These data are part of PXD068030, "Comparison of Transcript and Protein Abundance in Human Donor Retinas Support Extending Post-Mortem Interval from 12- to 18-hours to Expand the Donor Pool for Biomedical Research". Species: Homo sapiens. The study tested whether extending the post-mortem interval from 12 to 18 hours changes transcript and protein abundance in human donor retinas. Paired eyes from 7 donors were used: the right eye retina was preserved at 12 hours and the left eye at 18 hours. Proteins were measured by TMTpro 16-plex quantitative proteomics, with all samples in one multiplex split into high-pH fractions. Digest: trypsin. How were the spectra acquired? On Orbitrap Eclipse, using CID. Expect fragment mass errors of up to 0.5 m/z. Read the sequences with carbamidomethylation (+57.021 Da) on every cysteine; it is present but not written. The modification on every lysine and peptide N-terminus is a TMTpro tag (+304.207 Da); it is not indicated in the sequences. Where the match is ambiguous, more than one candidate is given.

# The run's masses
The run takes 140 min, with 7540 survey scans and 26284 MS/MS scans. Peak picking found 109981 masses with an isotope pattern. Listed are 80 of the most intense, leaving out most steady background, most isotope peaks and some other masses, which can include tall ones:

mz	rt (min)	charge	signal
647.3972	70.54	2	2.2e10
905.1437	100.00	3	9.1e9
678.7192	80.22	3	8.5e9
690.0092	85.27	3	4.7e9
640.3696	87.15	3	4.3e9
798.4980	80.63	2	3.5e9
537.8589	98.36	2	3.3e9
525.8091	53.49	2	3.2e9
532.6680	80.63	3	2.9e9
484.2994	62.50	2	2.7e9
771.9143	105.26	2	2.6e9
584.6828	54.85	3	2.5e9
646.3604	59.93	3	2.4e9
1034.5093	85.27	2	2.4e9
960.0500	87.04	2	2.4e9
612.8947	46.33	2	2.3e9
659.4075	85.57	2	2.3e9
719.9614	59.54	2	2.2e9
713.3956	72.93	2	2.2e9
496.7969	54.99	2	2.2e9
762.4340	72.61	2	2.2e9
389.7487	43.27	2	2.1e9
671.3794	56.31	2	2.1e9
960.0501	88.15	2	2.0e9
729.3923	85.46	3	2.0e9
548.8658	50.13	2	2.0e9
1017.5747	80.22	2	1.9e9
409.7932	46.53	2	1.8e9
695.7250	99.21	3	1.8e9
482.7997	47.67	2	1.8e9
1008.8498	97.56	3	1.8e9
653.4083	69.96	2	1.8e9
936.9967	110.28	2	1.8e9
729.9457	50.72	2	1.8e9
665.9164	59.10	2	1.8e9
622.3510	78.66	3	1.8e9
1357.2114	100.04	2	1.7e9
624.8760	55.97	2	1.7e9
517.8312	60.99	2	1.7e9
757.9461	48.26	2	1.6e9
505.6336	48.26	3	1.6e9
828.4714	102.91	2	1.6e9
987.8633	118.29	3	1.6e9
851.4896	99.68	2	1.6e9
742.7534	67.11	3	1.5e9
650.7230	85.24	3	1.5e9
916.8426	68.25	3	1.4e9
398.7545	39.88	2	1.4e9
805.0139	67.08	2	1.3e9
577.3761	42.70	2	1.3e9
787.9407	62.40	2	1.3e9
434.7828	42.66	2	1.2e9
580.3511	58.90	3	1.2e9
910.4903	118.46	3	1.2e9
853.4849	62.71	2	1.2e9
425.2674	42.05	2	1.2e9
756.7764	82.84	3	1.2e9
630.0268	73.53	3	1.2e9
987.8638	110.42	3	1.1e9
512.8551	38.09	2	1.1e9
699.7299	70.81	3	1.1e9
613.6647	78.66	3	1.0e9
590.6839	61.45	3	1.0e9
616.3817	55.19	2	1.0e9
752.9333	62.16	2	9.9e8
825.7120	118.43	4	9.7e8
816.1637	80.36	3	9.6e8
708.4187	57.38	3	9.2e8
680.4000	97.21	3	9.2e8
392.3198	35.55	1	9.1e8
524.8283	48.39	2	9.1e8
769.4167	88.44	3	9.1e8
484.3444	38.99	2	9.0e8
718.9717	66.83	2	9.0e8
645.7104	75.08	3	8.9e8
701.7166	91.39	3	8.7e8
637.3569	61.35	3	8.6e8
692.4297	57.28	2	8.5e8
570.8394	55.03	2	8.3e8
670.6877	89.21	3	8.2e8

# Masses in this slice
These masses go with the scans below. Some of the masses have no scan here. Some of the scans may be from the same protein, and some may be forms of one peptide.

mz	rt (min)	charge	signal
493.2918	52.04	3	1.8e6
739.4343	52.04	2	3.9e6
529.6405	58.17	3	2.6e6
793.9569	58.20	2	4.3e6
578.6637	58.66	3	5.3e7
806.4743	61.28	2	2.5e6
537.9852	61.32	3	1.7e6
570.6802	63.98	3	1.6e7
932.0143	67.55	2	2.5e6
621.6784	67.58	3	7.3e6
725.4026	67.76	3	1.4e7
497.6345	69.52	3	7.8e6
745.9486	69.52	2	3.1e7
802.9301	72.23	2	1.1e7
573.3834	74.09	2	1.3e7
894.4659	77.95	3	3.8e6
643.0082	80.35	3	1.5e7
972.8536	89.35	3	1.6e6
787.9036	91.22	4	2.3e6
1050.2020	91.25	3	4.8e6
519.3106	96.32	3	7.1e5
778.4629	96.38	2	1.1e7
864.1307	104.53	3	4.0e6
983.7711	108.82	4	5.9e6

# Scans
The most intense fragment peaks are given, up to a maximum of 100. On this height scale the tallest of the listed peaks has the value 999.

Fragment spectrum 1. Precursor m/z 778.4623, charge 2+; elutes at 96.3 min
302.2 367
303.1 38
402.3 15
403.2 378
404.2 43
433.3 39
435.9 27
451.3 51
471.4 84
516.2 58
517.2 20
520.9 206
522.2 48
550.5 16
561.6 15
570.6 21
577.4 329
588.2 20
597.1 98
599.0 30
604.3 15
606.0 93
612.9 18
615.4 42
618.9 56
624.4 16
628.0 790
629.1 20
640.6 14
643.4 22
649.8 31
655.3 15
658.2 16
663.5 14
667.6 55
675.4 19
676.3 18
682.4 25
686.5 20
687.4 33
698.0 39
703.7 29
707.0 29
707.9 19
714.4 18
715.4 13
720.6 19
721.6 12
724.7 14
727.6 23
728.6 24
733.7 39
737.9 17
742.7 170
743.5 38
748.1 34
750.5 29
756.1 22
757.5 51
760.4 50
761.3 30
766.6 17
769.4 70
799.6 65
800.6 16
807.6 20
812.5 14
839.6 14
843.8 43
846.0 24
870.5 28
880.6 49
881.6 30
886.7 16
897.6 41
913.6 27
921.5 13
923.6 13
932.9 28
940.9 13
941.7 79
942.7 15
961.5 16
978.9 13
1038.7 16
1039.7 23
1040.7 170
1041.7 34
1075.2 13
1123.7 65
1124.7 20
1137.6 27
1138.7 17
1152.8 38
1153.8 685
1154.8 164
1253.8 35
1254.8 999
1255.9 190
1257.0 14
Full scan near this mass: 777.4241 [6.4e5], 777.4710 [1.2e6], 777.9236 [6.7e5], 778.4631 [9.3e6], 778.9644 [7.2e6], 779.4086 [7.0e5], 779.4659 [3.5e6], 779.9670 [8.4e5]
Hits:
  QPIGVAAVITPW, almost certain
From: Succinate-semialdehyde dehydrogenase, mitochondrial (ALDH5A1, P51649)
Assignments:
- 302.2: y2
- 403.2: y3
- 404.2: y3 M+1
- 433.3: b1
- 516.2: y4
- 517.2: y4 M+1
- 643.4: b3
- 682.4: b4-H2O
- 757.5: y7
- 799.6: b5
- 800.6: b5 M+1
- 870.5: b6
- 913.6: y9
- 941.7: b7
- 942.7: b7 M+1
- 1040.7: b8
- 1041.7: b8 M+1
- 1123.7: y11
- 1124.7: y11 M+1
- 1153.8: b9
- 1154.8: b9 M+1
- 1254.8: b10
- 1255.9: b10 M+1

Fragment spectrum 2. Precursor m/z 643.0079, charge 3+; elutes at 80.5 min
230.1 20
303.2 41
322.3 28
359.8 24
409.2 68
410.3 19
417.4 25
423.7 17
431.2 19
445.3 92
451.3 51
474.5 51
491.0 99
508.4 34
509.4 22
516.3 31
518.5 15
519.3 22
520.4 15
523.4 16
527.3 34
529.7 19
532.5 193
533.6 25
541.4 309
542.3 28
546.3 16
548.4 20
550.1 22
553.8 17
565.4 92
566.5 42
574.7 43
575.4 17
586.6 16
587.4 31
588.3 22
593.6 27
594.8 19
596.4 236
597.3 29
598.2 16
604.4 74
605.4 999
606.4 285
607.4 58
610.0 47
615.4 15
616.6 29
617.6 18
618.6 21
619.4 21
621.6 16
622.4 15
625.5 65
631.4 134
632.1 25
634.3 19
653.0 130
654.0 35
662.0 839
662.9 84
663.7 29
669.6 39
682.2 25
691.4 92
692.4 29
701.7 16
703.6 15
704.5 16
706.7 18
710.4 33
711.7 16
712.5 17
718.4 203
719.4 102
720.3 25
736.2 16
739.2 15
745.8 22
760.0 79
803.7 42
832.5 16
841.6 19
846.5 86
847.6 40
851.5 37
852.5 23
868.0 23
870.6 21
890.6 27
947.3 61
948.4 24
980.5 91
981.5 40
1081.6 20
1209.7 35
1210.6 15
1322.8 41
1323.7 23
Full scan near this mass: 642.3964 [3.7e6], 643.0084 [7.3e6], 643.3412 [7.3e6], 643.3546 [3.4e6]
Hits:
  WLSCETQLPVSFR, almost certain
From: U5 small nuclear ribonucleoprotein 200 kDa helicase (SNRNP200, O75643)
Assignments:
- 322.3: y2
- 359.8: y6^2
- 409.2: y3
- 410.3: y3 M+1
- 474.5: y8^2
- 491.0: b5^2
- 508.4: y4
- 532.5: b6-H2O^2
- 541.4: b6^2
- 596.4: b7-H2O^2
- 604.4: b2
- 605.4: y5
- 606.4: y5 M+1
- 653.0: b8-H2O^2
- 662.0: b8^2
- 691.4: b3
- 692.4: b3 M+1
- 718.4: y6
- 719.4: y6 M+1
- 760.0: b10^2
- 846.5: y7
- 847.6: y7 M+1
- 851.5: b4
- 852.5: b4 M+1
- 980.5: b5
- 981.5: b5 M+1
- 1081.6: b6
- 1209.7: b7
- 1210.6: b7 M+1
- 1322.8: b8

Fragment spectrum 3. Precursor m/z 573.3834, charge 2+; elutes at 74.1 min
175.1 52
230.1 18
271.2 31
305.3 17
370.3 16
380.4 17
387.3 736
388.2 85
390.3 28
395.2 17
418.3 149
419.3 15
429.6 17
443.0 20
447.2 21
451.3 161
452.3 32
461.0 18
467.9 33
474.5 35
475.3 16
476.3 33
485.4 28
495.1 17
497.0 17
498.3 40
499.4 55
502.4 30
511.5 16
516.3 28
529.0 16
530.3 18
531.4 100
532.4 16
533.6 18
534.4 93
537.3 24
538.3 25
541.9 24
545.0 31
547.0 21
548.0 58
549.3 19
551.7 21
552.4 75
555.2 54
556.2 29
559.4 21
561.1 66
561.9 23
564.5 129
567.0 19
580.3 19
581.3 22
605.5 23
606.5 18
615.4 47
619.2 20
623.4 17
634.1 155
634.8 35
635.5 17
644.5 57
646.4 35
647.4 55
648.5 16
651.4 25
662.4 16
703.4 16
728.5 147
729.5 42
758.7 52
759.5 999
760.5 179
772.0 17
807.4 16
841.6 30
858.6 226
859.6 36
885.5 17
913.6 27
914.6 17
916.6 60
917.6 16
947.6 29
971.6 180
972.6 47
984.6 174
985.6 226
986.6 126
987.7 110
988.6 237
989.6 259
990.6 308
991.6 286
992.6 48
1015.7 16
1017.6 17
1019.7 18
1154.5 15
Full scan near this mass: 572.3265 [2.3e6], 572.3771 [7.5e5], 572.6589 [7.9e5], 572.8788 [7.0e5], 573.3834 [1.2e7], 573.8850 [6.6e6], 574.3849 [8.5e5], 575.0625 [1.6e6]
Hits:
  LIIDVIR, almost certain
From: Ras GTPase-activating-like protein IQGAP2 (IQGAP2, Q13576)
Assignments:
- 175.1: y1
- 271.2: y2-NH3
- 387.3: y3
- 388.2: y3 M+1
- 390.3: a1
- 418.3: b1
- 419.3: b1 M+1
- 502.4: y4
- 531.4: b2
- 532.4: b2 M+1
- 564.5: precursor-H2O^2
- 615.4: y5
- 644.5: b3
- 728.5: y6
- 729.5: y6 M+1
- 759.5: b4
- 760.5: b4 M+1
- 858.6: b5
- 859.6: b5 M+1
- 971.6: b6
- 972.6: b6 M+1

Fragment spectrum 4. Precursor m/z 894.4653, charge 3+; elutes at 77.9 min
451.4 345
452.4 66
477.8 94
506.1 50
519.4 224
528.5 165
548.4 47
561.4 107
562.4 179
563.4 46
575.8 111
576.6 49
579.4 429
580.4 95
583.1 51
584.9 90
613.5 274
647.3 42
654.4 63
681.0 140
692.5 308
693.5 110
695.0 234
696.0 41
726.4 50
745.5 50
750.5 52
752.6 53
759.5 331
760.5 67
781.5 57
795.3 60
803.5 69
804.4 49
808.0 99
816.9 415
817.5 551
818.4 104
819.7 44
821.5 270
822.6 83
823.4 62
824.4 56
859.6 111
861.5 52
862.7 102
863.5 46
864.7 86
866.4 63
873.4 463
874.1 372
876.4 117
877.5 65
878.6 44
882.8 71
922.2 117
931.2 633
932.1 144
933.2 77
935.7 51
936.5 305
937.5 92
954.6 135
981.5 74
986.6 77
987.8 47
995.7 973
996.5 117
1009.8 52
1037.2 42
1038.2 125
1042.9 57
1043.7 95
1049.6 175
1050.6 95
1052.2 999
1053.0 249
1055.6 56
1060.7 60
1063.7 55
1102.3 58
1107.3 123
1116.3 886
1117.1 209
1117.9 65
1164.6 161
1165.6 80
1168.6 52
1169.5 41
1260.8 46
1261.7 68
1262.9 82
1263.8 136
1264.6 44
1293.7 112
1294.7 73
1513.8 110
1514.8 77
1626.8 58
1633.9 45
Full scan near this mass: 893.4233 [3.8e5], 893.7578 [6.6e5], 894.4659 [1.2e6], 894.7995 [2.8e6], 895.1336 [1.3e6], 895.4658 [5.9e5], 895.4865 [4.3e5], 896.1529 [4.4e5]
Hits:
  MFAYHTLGYEDLDELQK, almost certain
From: Aryl-hydrocarbon-interacting protein-like 1 (AIPL1, Q9NZN9)
Assignments:
- 451.4: y1
- 452.4: y1 M+1
- 477.8: b5^2
- 528.5: b6^2
- 561.4: y2-H2O
- 562.4: y2-NH3
- 563.4: y2-NH3 M+1
- 579.4: y2
- 580.4: y2 M+1
- 584.9: b7^2
- 613.5: b8^2
- 647.3: y8^2
- 654.4: b3
- 692.5: y3
- 693.5: y3 M+1
- 695.0: b9^2
- 759.5: b10^2
- 803.5: y4-H2O
- 808.0: b11-H2O^2
- 816.9: b11^2
- 821.5: y4
- 822.6: y4 M+1
- 864.7: y12^2 or b12-H2O^2
- 873.4: b12^2
- 922.2: b13-H2O^2
- 931.2: b13^2
- 936.5: y5
- 937.5: y5 M+1
- 954.6: b5
- 995.7: b14^2
- 1049.6: y6
- 1050.6: y6 M+1
- 1052.2: b15^2
- 1055.6: b6
- 1116.3: b16^2
- 1164.6: y7
- 1165.6: y7 M+1
- 1168.6: b7
- 1169.5: b7 M+1
- 1293.7: y8
- 1294.7: y8 M+1
- 1513.8: y10
- 1514.8: y10 M+1
- 1626.8: y11

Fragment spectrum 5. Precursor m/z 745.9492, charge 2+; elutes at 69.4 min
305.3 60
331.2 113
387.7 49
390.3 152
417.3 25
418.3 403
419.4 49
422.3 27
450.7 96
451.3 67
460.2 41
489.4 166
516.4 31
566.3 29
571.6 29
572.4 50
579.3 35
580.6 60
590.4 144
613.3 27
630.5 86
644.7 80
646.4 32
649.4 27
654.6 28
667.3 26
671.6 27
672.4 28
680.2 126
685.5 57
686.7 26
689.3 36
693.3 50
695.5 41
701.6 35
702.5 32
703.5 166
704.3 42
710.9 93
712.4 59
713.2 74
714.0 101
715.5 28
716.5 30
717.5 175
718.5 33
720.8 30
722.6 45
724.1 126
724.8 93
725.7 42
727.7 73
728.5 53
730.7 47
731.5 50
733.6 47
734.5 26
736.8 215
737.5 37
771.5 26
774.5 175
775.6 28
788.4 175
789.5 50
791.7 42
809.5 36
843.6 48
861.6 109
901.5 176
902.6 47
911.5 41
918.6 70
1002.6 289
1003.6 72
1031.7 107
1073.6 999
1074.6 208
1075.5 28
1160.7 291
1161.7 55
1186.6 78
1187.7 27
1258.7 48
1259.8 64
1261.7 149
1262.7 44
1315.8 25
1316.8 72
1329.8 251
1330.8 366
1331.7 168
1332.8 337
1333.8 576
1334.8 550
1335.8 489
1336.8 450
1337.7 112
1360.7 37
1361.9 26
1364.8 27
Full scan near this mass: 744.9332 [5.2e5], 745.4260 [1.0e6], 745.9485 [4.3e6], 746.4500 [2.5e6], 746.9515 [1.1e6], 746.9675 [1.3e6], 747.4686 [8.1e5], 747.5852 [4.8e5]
Hits:
  IATLASGLEVGR, almost certain
From: Sodium/potassium-transporting ATPase subunit alpha-2 (ATP1A2, P50993)
Assignments:
- 331.2: y3
- 390.3: a1
- 418.3: b1
- 419.4: b1 M+1
- 460.2: y4
- 489.4: b2
- 572.4: b3-H2O
- 590.4: b3
- 613.3: y6-NH3
- 630.5: y6
- 685.5: b4-H2O
- 686.7: b4-H2O M+1
- 703.5: b4
- 704.3: b4 M+1
- 717.5: y7
- 718.5: y7 M+1
- 736.8: precursor-H2O^2
- 771.5: y8-NH3
- 774.5: b5
- 775.6: b5 M+1
- 788.4: y8
- 789.5: y8 M+1
- 843.6: b6-H2O
- 861.6: b6
- 901.5: y9
- 902.6: y9 M+1
- 918.6: b7
- 1002.6: y10
- 1003.6: y10 M+1
- 1031.7: b8
- 1073.6: y11
- 1074.6: y11 M+1
- 1160.7: b9
- 1161.7: b9 M+1
- 1259.8: b10
- 1316.8: b11

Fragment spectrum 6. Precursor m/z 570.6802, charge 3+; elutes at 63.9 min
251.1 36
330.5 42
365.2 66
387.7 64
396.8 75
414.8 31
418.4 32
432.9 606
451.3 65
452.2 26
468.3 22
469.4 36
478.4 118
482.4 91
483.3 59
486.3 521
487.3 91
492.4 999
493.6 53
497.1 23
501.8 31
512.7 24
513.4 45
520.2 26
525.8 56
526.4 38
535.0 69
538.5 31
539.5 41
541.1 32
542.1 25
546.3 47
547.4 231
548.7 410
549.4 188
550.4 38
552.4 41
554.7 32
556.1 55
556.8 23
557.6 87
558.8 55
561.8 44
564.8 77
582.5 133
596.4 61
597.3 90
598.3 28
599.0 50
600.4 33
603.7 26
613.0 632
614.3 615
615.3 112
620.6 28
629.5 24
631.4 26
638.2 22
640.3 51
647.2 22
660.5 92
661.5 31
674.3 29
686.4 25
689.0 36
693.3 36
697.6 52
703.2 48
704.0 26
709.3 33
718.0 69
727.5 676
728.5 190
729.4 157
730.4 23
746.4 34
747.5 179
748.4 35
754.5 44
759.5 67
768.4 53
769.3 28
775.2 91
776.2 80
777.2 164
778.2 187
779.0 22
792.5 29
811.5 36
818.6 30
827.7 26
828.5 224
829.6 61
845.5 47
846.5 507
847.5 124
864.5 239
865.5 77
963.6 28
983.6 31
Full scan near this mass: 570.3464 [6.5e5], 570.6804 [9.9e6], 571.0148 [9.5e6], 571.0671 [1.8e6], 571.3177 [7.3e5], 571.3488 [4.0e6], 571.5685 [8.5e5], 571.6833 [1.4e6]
Hits:
  LELSVHLQPITR, almost certain
From: U5 small nuclear ribonucleoprotein 200 kDa helicase (SNRNP200, O75643)
Assignments:
- 418.4: b1
- 432.9: y7^2
- 468.3: y4-H2O
- 482.4: y8^2
- 486.3: y4
- 487.3: y4 M+1
- 492.4: b6^2
- 547.4: b2
- 548.7: b7^2
- 582.5: y10^2
- 596.4: y5-H2O
- 597.3: y5-NH3
- 598.3: y5-NH3 M+1
- 613.0: b8^2
- 614.3: y5
- 615.3: y5 M+1
- 660.5: b3
- 727.5: y6
- 728.5: y6 M+1
- 747.5: b4
- 748.4: b4 M+1
- 828.5: b5-H2O
- 829.6: b5-H2O M+1
- 846.5: b5
- 847.5: b5 M+1
- 864.5: y7
- 865.5: y7 M+1
- 963.6: y8
- 983.6: b6

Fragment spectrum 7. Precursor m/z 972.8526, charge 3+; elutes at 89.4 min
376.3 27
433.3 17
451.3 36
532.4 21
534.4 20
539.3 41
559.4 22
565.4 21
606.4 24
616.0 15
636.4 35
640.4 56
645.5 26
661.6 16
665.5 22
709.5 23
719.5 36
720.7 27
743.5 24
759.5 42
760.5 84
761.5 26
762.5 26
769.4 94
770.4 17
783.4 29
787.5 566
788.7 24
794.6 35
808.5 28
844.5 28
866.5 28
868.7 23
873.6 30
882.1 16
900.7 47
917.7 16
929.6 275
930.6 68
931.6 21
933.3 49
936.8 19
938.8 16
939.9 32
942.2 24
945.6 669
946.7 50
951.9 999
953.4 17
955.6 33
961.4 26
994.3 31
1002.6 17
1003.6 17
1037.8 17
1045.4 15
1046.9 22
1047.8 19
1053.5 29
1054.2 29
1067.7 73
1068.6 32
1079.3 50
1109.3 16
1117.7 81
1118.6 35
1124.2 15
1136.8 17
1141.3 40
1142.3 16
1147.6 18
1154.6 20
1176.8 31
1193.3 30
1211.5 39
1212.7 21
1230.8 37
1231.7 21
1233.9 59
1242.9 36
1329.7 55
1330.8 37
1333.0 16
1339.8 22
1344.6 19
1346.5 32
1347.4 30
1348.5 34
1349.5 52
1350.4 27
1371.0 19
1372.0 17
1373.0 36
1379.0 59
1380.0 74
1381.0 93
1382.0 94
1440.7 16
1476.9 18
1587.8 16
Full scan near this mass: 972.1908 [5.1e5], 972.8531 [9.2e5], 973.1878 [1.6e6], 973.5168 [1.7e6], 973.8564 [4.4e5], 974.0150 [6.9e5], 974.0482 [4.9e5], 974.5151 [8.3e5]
Hits:
  QVLDLEDLVFTQGSHFM[Oxidation]ANK, almost certain
From: U5 small nuclear ribonucleoprotein 200 kDa helicase (SNRNP200, O75643)
Assignments:
- 451.3: y1
- 532.4: b2
- 565.4: y2
- 636.4: y3
- 645.5: b3
- 743.5: b4-NH3
- 760.5: b4
- 761.5: b4 M+1
- 783.4: y4
- 794.6: y11^2
- 873.6: b5
- 900.7: y13^2
- 1079.3: y16^2
- 1117.7: b7
- 1118.6: b7 M+1
- 1141.3: b17^2
- 1176.8: b18^2
- 1193.3: y18^2
- 1230.8: b8
- 1231.7: b8 M+1
- 1242.9: y19^2
- 1329.7: b9
- 1330.8: b9 M+1
- 1339.8: y9
- 1440.7: y10
- 1476.9: b10
- 1587.8: y11

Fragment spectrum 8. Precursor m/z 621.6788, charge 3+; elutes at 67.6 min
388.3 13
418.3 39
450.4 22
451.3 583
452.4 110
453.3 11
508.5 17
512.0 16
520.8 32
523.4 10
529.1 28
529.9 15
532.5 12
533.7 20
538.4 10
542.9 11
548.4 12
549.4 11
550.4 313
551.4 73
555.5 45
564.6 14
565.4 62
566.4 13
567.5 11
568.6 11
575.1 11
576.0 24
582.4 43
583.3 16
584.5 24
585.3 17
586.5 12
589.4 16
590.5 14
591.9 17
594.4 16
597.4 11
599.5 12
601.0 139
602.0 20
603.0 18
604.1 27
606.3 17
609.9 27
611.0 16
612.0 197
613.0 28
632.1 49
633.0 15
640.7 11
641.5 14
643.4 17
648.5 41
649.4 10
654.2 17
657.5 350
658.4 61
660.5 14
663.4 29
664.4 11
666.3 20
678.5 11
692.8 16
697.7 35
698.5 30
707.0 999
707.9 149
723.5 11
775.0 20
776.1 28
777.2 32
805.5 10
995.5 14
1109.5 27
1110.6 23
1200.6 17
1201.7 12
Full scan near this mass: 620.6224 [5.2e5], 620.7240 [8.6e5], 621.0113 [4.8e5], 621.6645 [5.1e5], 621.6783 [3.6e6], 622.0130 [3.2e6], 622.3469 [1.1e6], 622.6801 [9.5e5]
Hits:
  IFTGSDDCLVK, almost certain
From: Bromodomain and WD repeat-containing protein 1 (BRWD1, Q9NSI6) (or a close relative)
Assignments:
- 418.3: b1
- 451.3: y1
- 452.4: y1 M+1
- 520.8: b7^2
- 550.4: y2
- 551.4: y2 M+1
- 565.4: b2
- 566.4: b2 M+1
- 601.0: b8^2
- 657.5: b9^2
- 663.4: y3
- 664.4: y3 M+1
- 707.0: b10^2

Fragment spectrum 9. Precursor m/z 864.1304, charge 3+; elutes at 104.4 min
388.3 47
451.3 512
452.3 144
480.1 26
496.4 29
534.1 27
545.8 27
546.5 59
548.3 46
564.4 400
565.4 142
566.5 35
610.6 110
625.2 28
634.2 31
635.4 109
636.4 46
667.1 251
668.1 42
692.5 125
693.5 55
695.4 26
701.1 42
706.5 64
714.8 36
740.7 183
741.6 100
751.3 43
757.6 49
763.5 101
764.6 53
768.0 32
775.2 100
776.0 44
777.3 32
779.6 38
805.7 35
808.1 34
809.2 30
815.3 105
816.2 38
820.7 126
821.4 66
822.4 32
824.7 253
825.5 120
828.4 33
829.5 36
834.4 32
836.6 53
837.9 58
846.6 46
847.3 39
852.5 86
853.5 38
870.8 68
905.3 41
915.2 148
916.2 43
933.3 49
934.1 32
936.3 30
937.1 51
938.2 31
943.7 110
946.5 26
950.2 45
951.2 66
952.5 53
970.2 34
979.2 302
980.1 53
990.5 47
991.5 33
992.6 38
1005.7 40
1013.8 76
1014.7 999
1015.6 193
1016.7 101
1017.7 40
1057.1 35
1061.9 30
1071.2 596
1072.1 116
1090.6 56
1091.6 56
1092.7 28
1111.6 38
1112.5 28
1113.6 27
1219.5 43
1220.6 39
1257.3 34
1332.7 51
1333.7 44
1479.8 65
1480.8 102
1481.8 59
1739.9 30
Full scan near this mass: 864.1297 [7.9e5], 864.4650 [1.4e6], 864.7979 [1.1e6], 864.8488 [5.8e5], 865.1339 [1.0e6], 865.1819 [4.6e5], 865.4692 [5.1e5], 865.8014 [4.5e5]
Hits:
  VTEEDIVELFCVCGALK, almost certain
From: Polymerase delta-interacting protein 3 (POLDIP3, Q9BY77)
Assignments:
- 451.3: y1
- 452.3: y1 M+1
- 546.5: y2-H2O
- 564.4: y2
- 565.4: y2 M+1
- 610.6: b8^2
- 635.4: y3
- 636.4: y3 M+1
- 667.1: b9^2
- 692.5: y4
- 693.5: y4 M+1
- 740.7: b10^2
- 763.5: b4
- 764.6: b4 M+1
- 820.7: b11^2
- 852.5: y5
- 853.5: y5 M+1
- 979.2: y14^2
- 1090.6: b7
- 1111.6: y7
- 1112.5: y7 M+1
- 1332.7: b9
- 1333.7: b9 M+1
- 1479.8: b10

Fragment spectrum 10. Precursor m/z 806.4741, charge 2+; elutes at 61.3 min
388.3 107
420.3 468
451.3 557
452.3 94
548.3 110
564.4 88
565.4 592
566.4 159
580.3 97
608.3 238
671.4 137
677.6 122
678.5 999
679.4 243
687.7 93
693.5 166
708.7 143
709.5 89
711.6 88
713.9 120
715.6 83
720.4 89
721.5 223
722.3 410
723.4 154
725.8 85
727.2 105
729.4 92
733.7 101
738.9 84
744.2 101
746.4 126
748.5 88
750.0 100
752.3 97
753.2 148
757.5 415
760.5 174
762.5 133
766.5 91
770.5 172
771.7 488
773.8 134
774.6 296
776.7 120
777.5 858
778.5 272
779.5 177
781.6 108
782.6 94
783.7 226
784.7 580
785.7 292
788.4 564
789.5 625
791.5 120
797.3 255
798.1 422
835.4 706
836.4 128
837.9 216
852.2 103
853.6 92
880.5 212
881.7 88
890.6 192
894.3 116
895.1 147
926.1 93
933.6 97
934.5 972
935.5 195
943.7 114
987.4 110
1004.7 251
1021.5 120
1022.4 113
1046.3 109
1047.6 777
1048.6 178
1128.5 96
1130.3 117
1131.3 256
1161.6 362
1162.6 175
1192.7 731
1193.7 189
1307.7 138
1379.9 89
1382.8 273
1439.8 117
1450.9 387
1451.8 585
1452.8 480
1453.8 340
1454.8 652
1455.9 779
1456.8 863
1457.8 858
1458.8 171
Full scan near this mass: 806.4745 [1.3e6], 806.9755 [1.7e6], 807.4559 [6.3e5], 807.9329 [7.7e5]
Hits:
  DGMNIVLNK, almost certain
From: Integrator complex subunit 3 (INTS3, Q68E01)
Assignments:
- 420.3: b1
- 451.3: y1
- 452.3: y1 M+1
- 548.3: y2-NH3
- 565.4: y2
- 566.4: y2 M+1
- 580.3: a3
- 608.3: b3
- 678.5: y3
- 679.4: y3 M+1
- 722.3: b4
- 723.4: b4 M+1
- 760.5: y4-NH3
- 777.5: y4
- 778.5: y4 M+1
- 835.4: b5
- 836.4: b5 M+1
- 890.6: y5
- 934.5: b6
- 935.5: b6 M+1
- 1004.7: y6
- 1047.6: b7
- 1048.6: b7 M+1
- 1161.6: b8
- 1162.6: b8 M+1
- 1192.7: y8
- 1193.7: y8 M+1

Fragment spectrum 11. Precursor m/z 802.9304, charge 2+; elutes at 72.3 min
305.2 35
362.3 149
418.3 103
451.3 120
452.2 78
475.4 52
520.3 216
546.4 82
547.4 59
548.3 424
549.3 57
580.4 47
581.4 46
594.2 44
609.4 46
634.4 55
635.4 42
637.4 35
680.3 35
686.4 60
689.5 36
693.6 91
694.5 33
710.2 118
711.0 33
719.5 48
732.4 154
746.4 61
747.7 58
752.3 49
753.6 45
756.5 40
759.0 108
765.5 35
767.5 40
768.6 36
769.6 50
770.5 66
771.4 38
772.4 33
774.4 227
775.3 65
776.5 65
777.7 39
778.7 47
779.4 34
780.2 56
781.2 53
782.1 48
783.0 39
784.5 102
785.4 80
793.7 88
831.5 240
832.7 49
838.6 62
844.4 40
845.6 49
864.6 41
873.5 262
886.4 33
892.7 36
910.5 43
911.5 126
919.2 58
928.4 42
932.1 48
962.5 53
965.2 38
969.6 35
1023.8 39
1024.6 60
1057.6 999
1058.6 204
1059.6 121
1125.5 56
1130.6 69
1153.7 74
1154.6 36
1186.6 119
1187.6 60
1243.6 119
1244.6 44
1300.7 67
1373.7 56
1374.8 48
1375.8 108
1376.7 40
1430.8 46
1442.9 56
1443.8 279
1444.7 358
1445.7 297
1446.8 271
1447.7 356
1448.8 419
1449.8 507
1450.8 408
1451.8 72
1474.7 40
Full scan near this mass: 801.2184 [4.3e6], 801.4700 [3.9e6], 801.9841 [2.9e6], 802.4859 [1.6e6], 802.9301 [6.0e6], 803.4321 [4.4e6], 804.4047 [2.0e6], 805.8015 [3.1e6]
Hits:
  GWPEVWAGSVGR, almost certain
From: Transport and Golgi organization protein 1 homolog (MIA3, Q5JRA6)
Assignments:
- 362.3: b1
- 418.3: y4
- 475.4: y5
- 520.3: a2
- 546.4: y6
- 548.3: b2
- 549.3: b2 M+1
- 732.4: y7
- 746.4: a4
- 756.5: b4-H2O
- 774.4: b4
- 775.3: b4 M+1
- 793.7: precursor-H2O^2
- 831.5: y8
- 832.7: y8 M+1
- 873.5: b5
- 1057.6: y10
- 1058.6: y10 M+1
- 1059.6: b6
- 1130.6: b7
- 1243.6: y11
- 1244.6: y11 M+1
- 1373.7: b10
- 1374.8: b10 M+1
- 1430.8: b11

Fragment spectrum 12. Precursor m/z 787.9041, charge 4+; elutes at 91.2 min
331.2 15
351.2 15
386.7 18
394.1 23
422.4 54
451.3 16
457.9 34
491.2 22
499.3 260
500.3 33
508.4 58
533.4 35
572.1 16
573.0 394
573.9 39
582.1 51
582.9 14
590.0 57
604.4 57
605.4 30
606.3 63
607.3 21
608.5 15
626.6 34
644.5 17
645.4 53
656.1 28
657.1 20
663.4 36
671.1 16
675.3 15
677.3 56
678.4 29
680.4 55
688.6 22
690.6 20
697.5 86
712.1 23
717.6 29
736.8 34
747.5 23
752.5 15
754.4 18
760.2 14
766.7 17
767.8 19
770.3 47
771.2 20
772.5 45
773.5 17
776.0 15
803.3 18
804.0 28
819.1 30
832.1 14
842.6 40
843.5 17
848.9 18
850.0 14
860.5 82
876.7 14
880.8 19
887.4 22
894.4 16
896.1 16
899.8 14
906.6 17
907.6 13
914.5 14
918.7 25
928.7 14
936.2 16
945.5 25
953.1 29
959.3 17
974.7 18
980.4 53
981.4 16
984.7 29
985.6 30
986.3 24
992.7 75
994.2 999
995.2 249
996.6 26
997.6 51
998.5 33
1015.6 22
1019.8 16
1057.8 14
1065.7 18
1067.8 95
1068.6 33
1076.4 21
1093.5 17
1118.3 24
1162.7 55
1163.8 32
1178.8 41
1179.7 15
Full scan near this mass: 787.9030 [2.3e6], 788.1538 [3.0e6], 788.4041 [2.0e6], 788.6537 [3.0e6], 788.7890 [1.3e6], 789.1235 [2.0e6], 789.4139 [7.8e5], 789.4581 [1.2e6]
Hits:
  WLPAAATFPVQDPASGAALGM[Oxidation]VADCGVR, almost certain
From: Succinate-semialdehyde dehydrogenase, mitochondrial (ALDH5A1, P51649)
Assignments:
- 499.3: b7-H2O^2
- 573.0: b8-H2O^2
- 604.4: b2
- 605.4: b2 M+1
- 606.3: y5
- 607.3: y5 M+1
- 677.3: y6
- 678.4: y6 M+1
- 772.5: b4
- 773.5: b4 M+1
- 945.5: y19^2
- 980.4: y9
- 981.4: y9 M+1
- 994.2: y20^2
- 997.6: b7-H2O
- 998.5: b7-H2O M+1
- 1015.6: b7
- 1067.8: y21^2
- 1162.7: b8
- 1163.8: b8 M+1

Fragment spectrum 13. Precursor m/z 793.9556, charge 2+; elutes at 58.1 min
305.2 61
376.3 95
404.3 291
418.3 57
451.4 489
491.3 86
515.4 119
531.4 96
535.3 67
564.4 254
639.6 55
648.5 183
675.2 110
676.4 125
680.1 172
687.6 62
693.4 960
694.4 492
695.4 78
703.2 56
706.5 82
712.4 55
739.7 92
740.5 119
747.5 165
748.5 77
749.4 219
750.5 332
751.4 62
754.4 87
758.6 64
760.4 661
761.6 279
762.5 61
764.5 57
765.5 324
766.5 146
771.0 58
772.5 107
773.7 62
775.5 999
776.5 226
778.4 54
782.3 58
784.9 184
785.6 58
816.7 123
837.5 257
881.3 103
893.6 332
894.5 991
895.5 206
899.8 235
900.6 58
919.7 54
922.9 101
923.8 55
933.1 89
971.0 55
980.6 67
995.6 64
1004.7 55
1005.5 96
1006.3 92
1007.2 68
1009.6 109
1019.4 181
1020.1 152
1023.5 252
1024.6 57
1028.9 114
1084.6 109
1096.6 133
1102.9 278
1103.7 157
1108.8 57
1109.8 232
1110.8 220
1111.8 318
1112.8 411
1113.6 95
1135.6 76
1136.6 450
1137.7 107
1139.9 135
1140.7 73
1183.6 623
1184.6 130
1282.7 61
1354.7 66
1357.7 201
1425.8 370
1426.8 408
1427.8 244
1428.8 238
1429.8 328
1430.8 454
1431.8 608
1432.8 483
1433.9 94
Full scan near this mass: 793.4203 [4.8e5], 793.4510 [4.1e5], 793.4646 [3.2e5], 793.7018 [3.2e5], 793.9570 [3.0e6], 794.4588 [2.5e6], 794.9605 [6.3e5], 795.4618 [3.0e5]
Hits:
  VSSDGSWLK, almost certain
From: Ras GTPase-activating-like protein IQGAP2 (IQGAP2, Q13576)
Assignments:
- 376.3: a1
- 404.3: b1
- 451.4: y1
- 491.3: b2
- 564.4: y2
- 693.4: b4
- 694.4: b4 M+1
- 750.5: y3
- 751.4: y3 M+1
- 784.9: precursor-H2O^2
- 837.5: b6 or y4
- 894.5: y5
- 895.5: y5 M+1
- 1005.5: b7-H2O
- 1009.6: y6
- 1023.5: b7
- 1024.6: b7 M+1
- 1096.6: y7
- 1136.6: b8
- 1137.7: b8 M+1
- 1183.6: y8
- 1184.6: y8 M+1

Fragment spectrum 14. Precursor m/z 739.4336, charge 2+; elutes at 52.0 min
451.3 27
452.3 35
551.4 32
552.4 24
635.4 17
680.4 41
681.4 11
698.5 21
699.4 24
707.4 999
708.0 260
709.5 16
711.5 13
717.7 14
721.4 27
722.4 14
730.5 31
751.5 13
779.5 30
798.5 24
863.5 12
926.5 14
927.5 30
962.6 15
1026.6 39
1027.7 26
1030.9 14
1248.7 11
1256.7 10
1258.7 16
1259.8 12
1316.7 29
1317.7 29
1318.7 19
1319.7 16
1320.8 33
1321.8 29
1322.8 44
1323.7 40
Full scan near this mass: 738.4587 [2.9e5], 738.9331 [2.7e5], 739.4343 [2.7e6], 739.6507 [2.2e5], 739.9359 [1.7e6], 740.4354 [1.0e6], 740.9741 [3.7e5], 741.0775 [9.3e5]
Hits:
  FVEVM[Oxidation]TK, highly likely
From: Syntaxin-3 (STX3, Q13277)
Assignments:
- 451.3: y1
- 452.3: b1
- 551.4: b2
- 552.4: y2
- 680.4: b3
- 699.4: y3
- 730.5: precursor-H2O^2
- 779.5: b4
- 798.5: y4
- 926.5: b5
- 927.5: y5
- 1026.6: y6

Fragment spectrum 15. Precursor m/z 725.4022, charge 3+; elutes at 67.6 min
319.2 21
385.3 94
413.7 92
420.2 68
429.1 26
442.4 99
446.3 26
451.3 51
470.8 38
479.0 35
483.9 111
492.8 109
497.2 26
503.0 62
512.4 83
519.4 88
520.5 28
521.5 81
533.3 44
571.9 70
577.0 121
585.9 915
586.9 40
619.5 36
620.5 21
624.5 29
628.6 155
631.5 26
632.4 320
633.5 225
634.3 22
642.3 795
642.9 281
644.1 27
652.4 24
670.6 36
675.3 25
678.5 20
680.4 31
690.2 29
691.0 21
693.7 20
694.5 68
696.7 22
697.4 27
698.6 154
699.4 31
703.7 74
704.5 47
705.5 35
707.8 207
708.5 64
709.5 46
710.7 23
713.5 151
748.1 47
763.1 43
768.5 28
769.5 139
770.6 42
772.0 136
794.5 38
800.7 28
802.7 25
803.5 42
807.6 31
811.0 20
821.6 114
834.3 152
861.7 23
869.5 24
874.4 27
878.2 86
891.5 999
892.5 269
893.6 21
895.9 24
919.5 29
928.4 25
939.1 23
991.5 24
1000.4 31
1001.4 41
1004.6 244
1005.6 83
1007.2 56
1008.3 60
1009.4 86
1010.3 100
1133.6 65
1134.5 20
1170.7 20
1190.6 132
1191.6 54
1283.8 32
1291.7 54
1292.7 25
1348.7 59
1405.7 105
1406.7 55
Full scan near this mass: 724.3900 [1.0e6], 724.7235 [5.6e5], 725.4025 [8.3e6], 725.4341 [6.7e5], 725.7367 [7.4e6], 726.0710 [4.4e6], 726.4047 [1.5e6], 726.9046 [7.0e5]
Hits:
  TILHGGTGELPNFITGSR, almost certain
From: Aryl-hydrocarbon-interacting protein-like 1 (AIPL1, Q9NZN9)
Assignments:
- 319.2: y3
- 385.3: b4^2
- 413.7: b5^2
- 420.2: y4
- 442.4: b6^2
- 492.8: b7^2
- 519.4: b2
- 520.5: b2 M+1
- 521.5: b8^2
- 533.3: y5
- 577.0: b9-H2O^2
- 585.9: b9^2
- 632.4: b3
- 642.3: b10^2
- 680.4: y6
- 748.1: b12^2
- 769.5: b4
- 770.6: b4 M+1
- 772.0: y15^2
- 794.5: y7
- 821.6: b13^2
- 878.2: b14^2
- 891.5: y8
- 892.5: y8 M+1
- 1004.6: y9
- 1005.6: y9 M+1
- 1133.6: y10
- 1134.5: y10 M+1
- 1170.7: b9
- 1190.6: y11
- 1191.6: y11 M+1
- 1283.8: b10
- 1291.7: y12
- 1292.7: y12 M+1
- 1348.7: y13
- 1405.7: y14
- 1406.7: y14 M+1

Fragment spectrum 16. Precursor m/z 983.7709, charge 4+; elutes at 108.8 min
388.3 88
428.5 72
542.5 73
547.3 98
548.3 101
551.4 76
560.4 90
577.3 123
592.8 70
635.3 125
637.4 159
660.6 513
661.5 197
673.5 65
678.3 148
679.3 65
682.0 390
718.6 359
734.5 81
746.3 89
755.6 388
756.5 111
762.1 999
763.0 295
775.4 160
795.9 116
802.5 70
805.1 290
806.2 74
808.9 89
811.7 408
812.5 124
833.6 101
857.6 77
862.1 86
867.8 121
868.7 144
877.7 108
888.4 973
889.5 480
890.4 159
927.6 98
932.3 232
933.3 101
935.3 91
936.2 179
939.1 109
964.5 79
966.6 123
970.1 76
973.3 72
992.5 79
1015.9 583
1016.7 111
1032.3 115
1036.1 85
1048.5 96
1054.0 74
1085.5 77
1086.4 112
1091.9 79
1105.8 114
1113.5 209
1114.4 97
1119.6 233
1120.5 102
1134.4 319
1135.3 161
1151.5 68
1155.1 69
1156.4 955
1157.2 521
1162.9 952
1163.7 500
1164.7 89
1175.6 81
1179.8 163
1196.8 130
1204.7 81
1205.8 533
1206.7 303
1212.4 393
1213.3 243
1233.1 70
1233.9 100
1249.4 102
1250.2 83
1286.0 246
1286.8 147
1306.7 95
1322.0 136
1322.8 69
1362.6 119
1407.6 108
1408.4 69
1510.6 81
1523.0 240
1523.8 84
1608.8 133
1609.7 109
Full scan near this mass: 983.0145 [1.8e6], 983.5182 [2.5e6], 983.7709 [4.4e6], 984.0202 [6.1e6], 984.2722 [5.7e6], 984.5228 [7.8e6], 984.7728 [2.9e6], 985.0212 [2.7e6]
Hits:
  EIIDTN[Deamidated]GAGDAFVGGFLSQLVSDKPLTECIR, highly likely
From: Adenosine kinase (ADK, P55263)
Assignments:
- 547.3: b2
- 560.4: y4-NH3 or b8^2
- 577.3: y4
- 660.6: b3
- 661.5: b3 M+1
- 678.3: y5
- 679.3: y5 M+1
- 682.0: b11^2
- 718.6: y9^2
- 755.6: b12^2
- 762.1: y10^2
- 775.4: b4
- 811.7: y11^2
- 857.6: y20^3
- 862.1: b15^2
- 888.4: y7
- 889.5: y7 M+1
- 932.3: y13^2
- 992.5: b17^2
- 1032.3: y15^2
- 1048.5: b7
- 1105.8: y16^2
- 1119.6: b8
- 1120.5: b8 M+1
- 1134.4: y17^2
- 1156.4: b20^2
- 1162.9: y18^2
- 1196.8: b21-H2O^2
- 1205.8: b21^2
- 1212.4: y19^2
- 1249.4: b22^2
- 1286.0: y20^2
- 1306.7: b23^2
- 1362.6: b11
- 1407.6: y23^2
- 1523.0: y10 or b24^2
- 1608.8: b13
- 1609.7: b13 M+1

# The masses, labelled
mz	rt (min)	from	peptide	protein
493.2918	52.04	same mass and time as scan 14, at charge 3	FVEVM[Oxidation]TK	STX3
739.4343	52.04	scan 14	FVEVM[Oxidation]TK	STX3
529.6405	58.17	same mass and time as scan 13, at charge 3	VSSDGSWLK	IQGAP2
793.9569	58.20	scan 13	VSSDGSWLK	IQGAP2
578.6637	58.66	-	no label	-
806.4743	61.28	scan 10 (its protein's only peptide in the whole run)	DGMNIVLNK	INTS3 (rests on one peptide)
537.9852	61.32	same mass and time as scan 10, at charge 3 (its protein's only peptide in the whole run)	DGMNIVLNK	INTS3 (rests on one peptide)
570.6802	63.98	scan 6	LELSVHLQPITR	SNRNP200
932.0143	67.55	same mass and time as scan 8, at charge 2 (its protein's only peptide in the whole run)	IFTGSDDCLVK	BRWD1 (or a close relative) (rests on one peptide)
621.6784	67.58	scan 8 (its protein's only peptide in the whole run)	IFTGSDDCLVK	BRWD1 (or a close relative) (rests on one peptide)
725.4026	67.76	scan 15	TILHGGTGELPNFITGSR	AIPL1
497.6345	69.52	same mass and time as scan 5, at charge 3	IATLASGLEVGR	ATP1A2
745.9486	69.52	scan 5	IATLASGLEVGR	ATP1A2
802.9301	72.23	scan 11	GWPEVWAGSVGR	MIA3
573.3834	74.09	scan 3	LIIDVIR	IQGAP2
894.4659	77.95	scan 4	MFAYHTLGYEDLDELQK	AIPL1
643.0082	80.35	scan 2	WLSCETQLPVSFR	SNRNP200
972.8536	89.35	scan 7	QVLDLEDLVFTQGSHFM[Oxidation]ANK	SNRNP200
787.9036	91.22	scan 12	WLPAAATFPVQDPASGAALGM[Oxidation]VADCGVR	ALDH5A1
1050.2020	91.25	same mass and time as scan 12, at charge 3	WLPAAATFPVQDPASGAALGM[Oxidation]VADCGVR	ALDH5A1
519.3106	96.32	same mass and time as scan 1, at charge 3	QPIGVAAVITPW	ALDH5A1
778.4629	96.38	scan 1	QPIGVAAVITPW	ALDH5A1
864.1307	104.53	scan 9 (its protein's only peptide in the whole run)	VTEEDIVELFCVCGALK	POLDIP3 (rests on one peptide)
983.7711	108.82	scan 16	EIIDTN[Deamidated]GAGDAFVGGFLSQLVSDKPLTECIR	ADK

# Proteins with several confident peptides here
- Scans 1 and 12: 2 peptides of Succinate-semialdehyde dehydrogenase, mitochondrial (ALDH5A1, P51649). These scans cover residues 69-96 and 193-204 of its 535 residues.
- Scans 2, 6 and 7: 3 peptides of U5 small nuclear ribonucleoprotein 200 kDa helicase (SNRNP200, O75643). These scans cover residues 407-426, 1184-1195 and 1275-1287 of its 2136 residues.
- Scans 3 and 13: 2 peptides of Ras GTPase-activating-like protein IQGAP2 (IQGAP2, Q13576). These scans cover residues 594-602 and 1306-1312 of its 1575 residues.
- Scans 4 and 15: 2 peptides of Aryl-hydrocarbon-interacting protein-like 1 (AIPL1, Q9NZN9). These scans cover residues 15-32 and 126-142 of its 384 residues.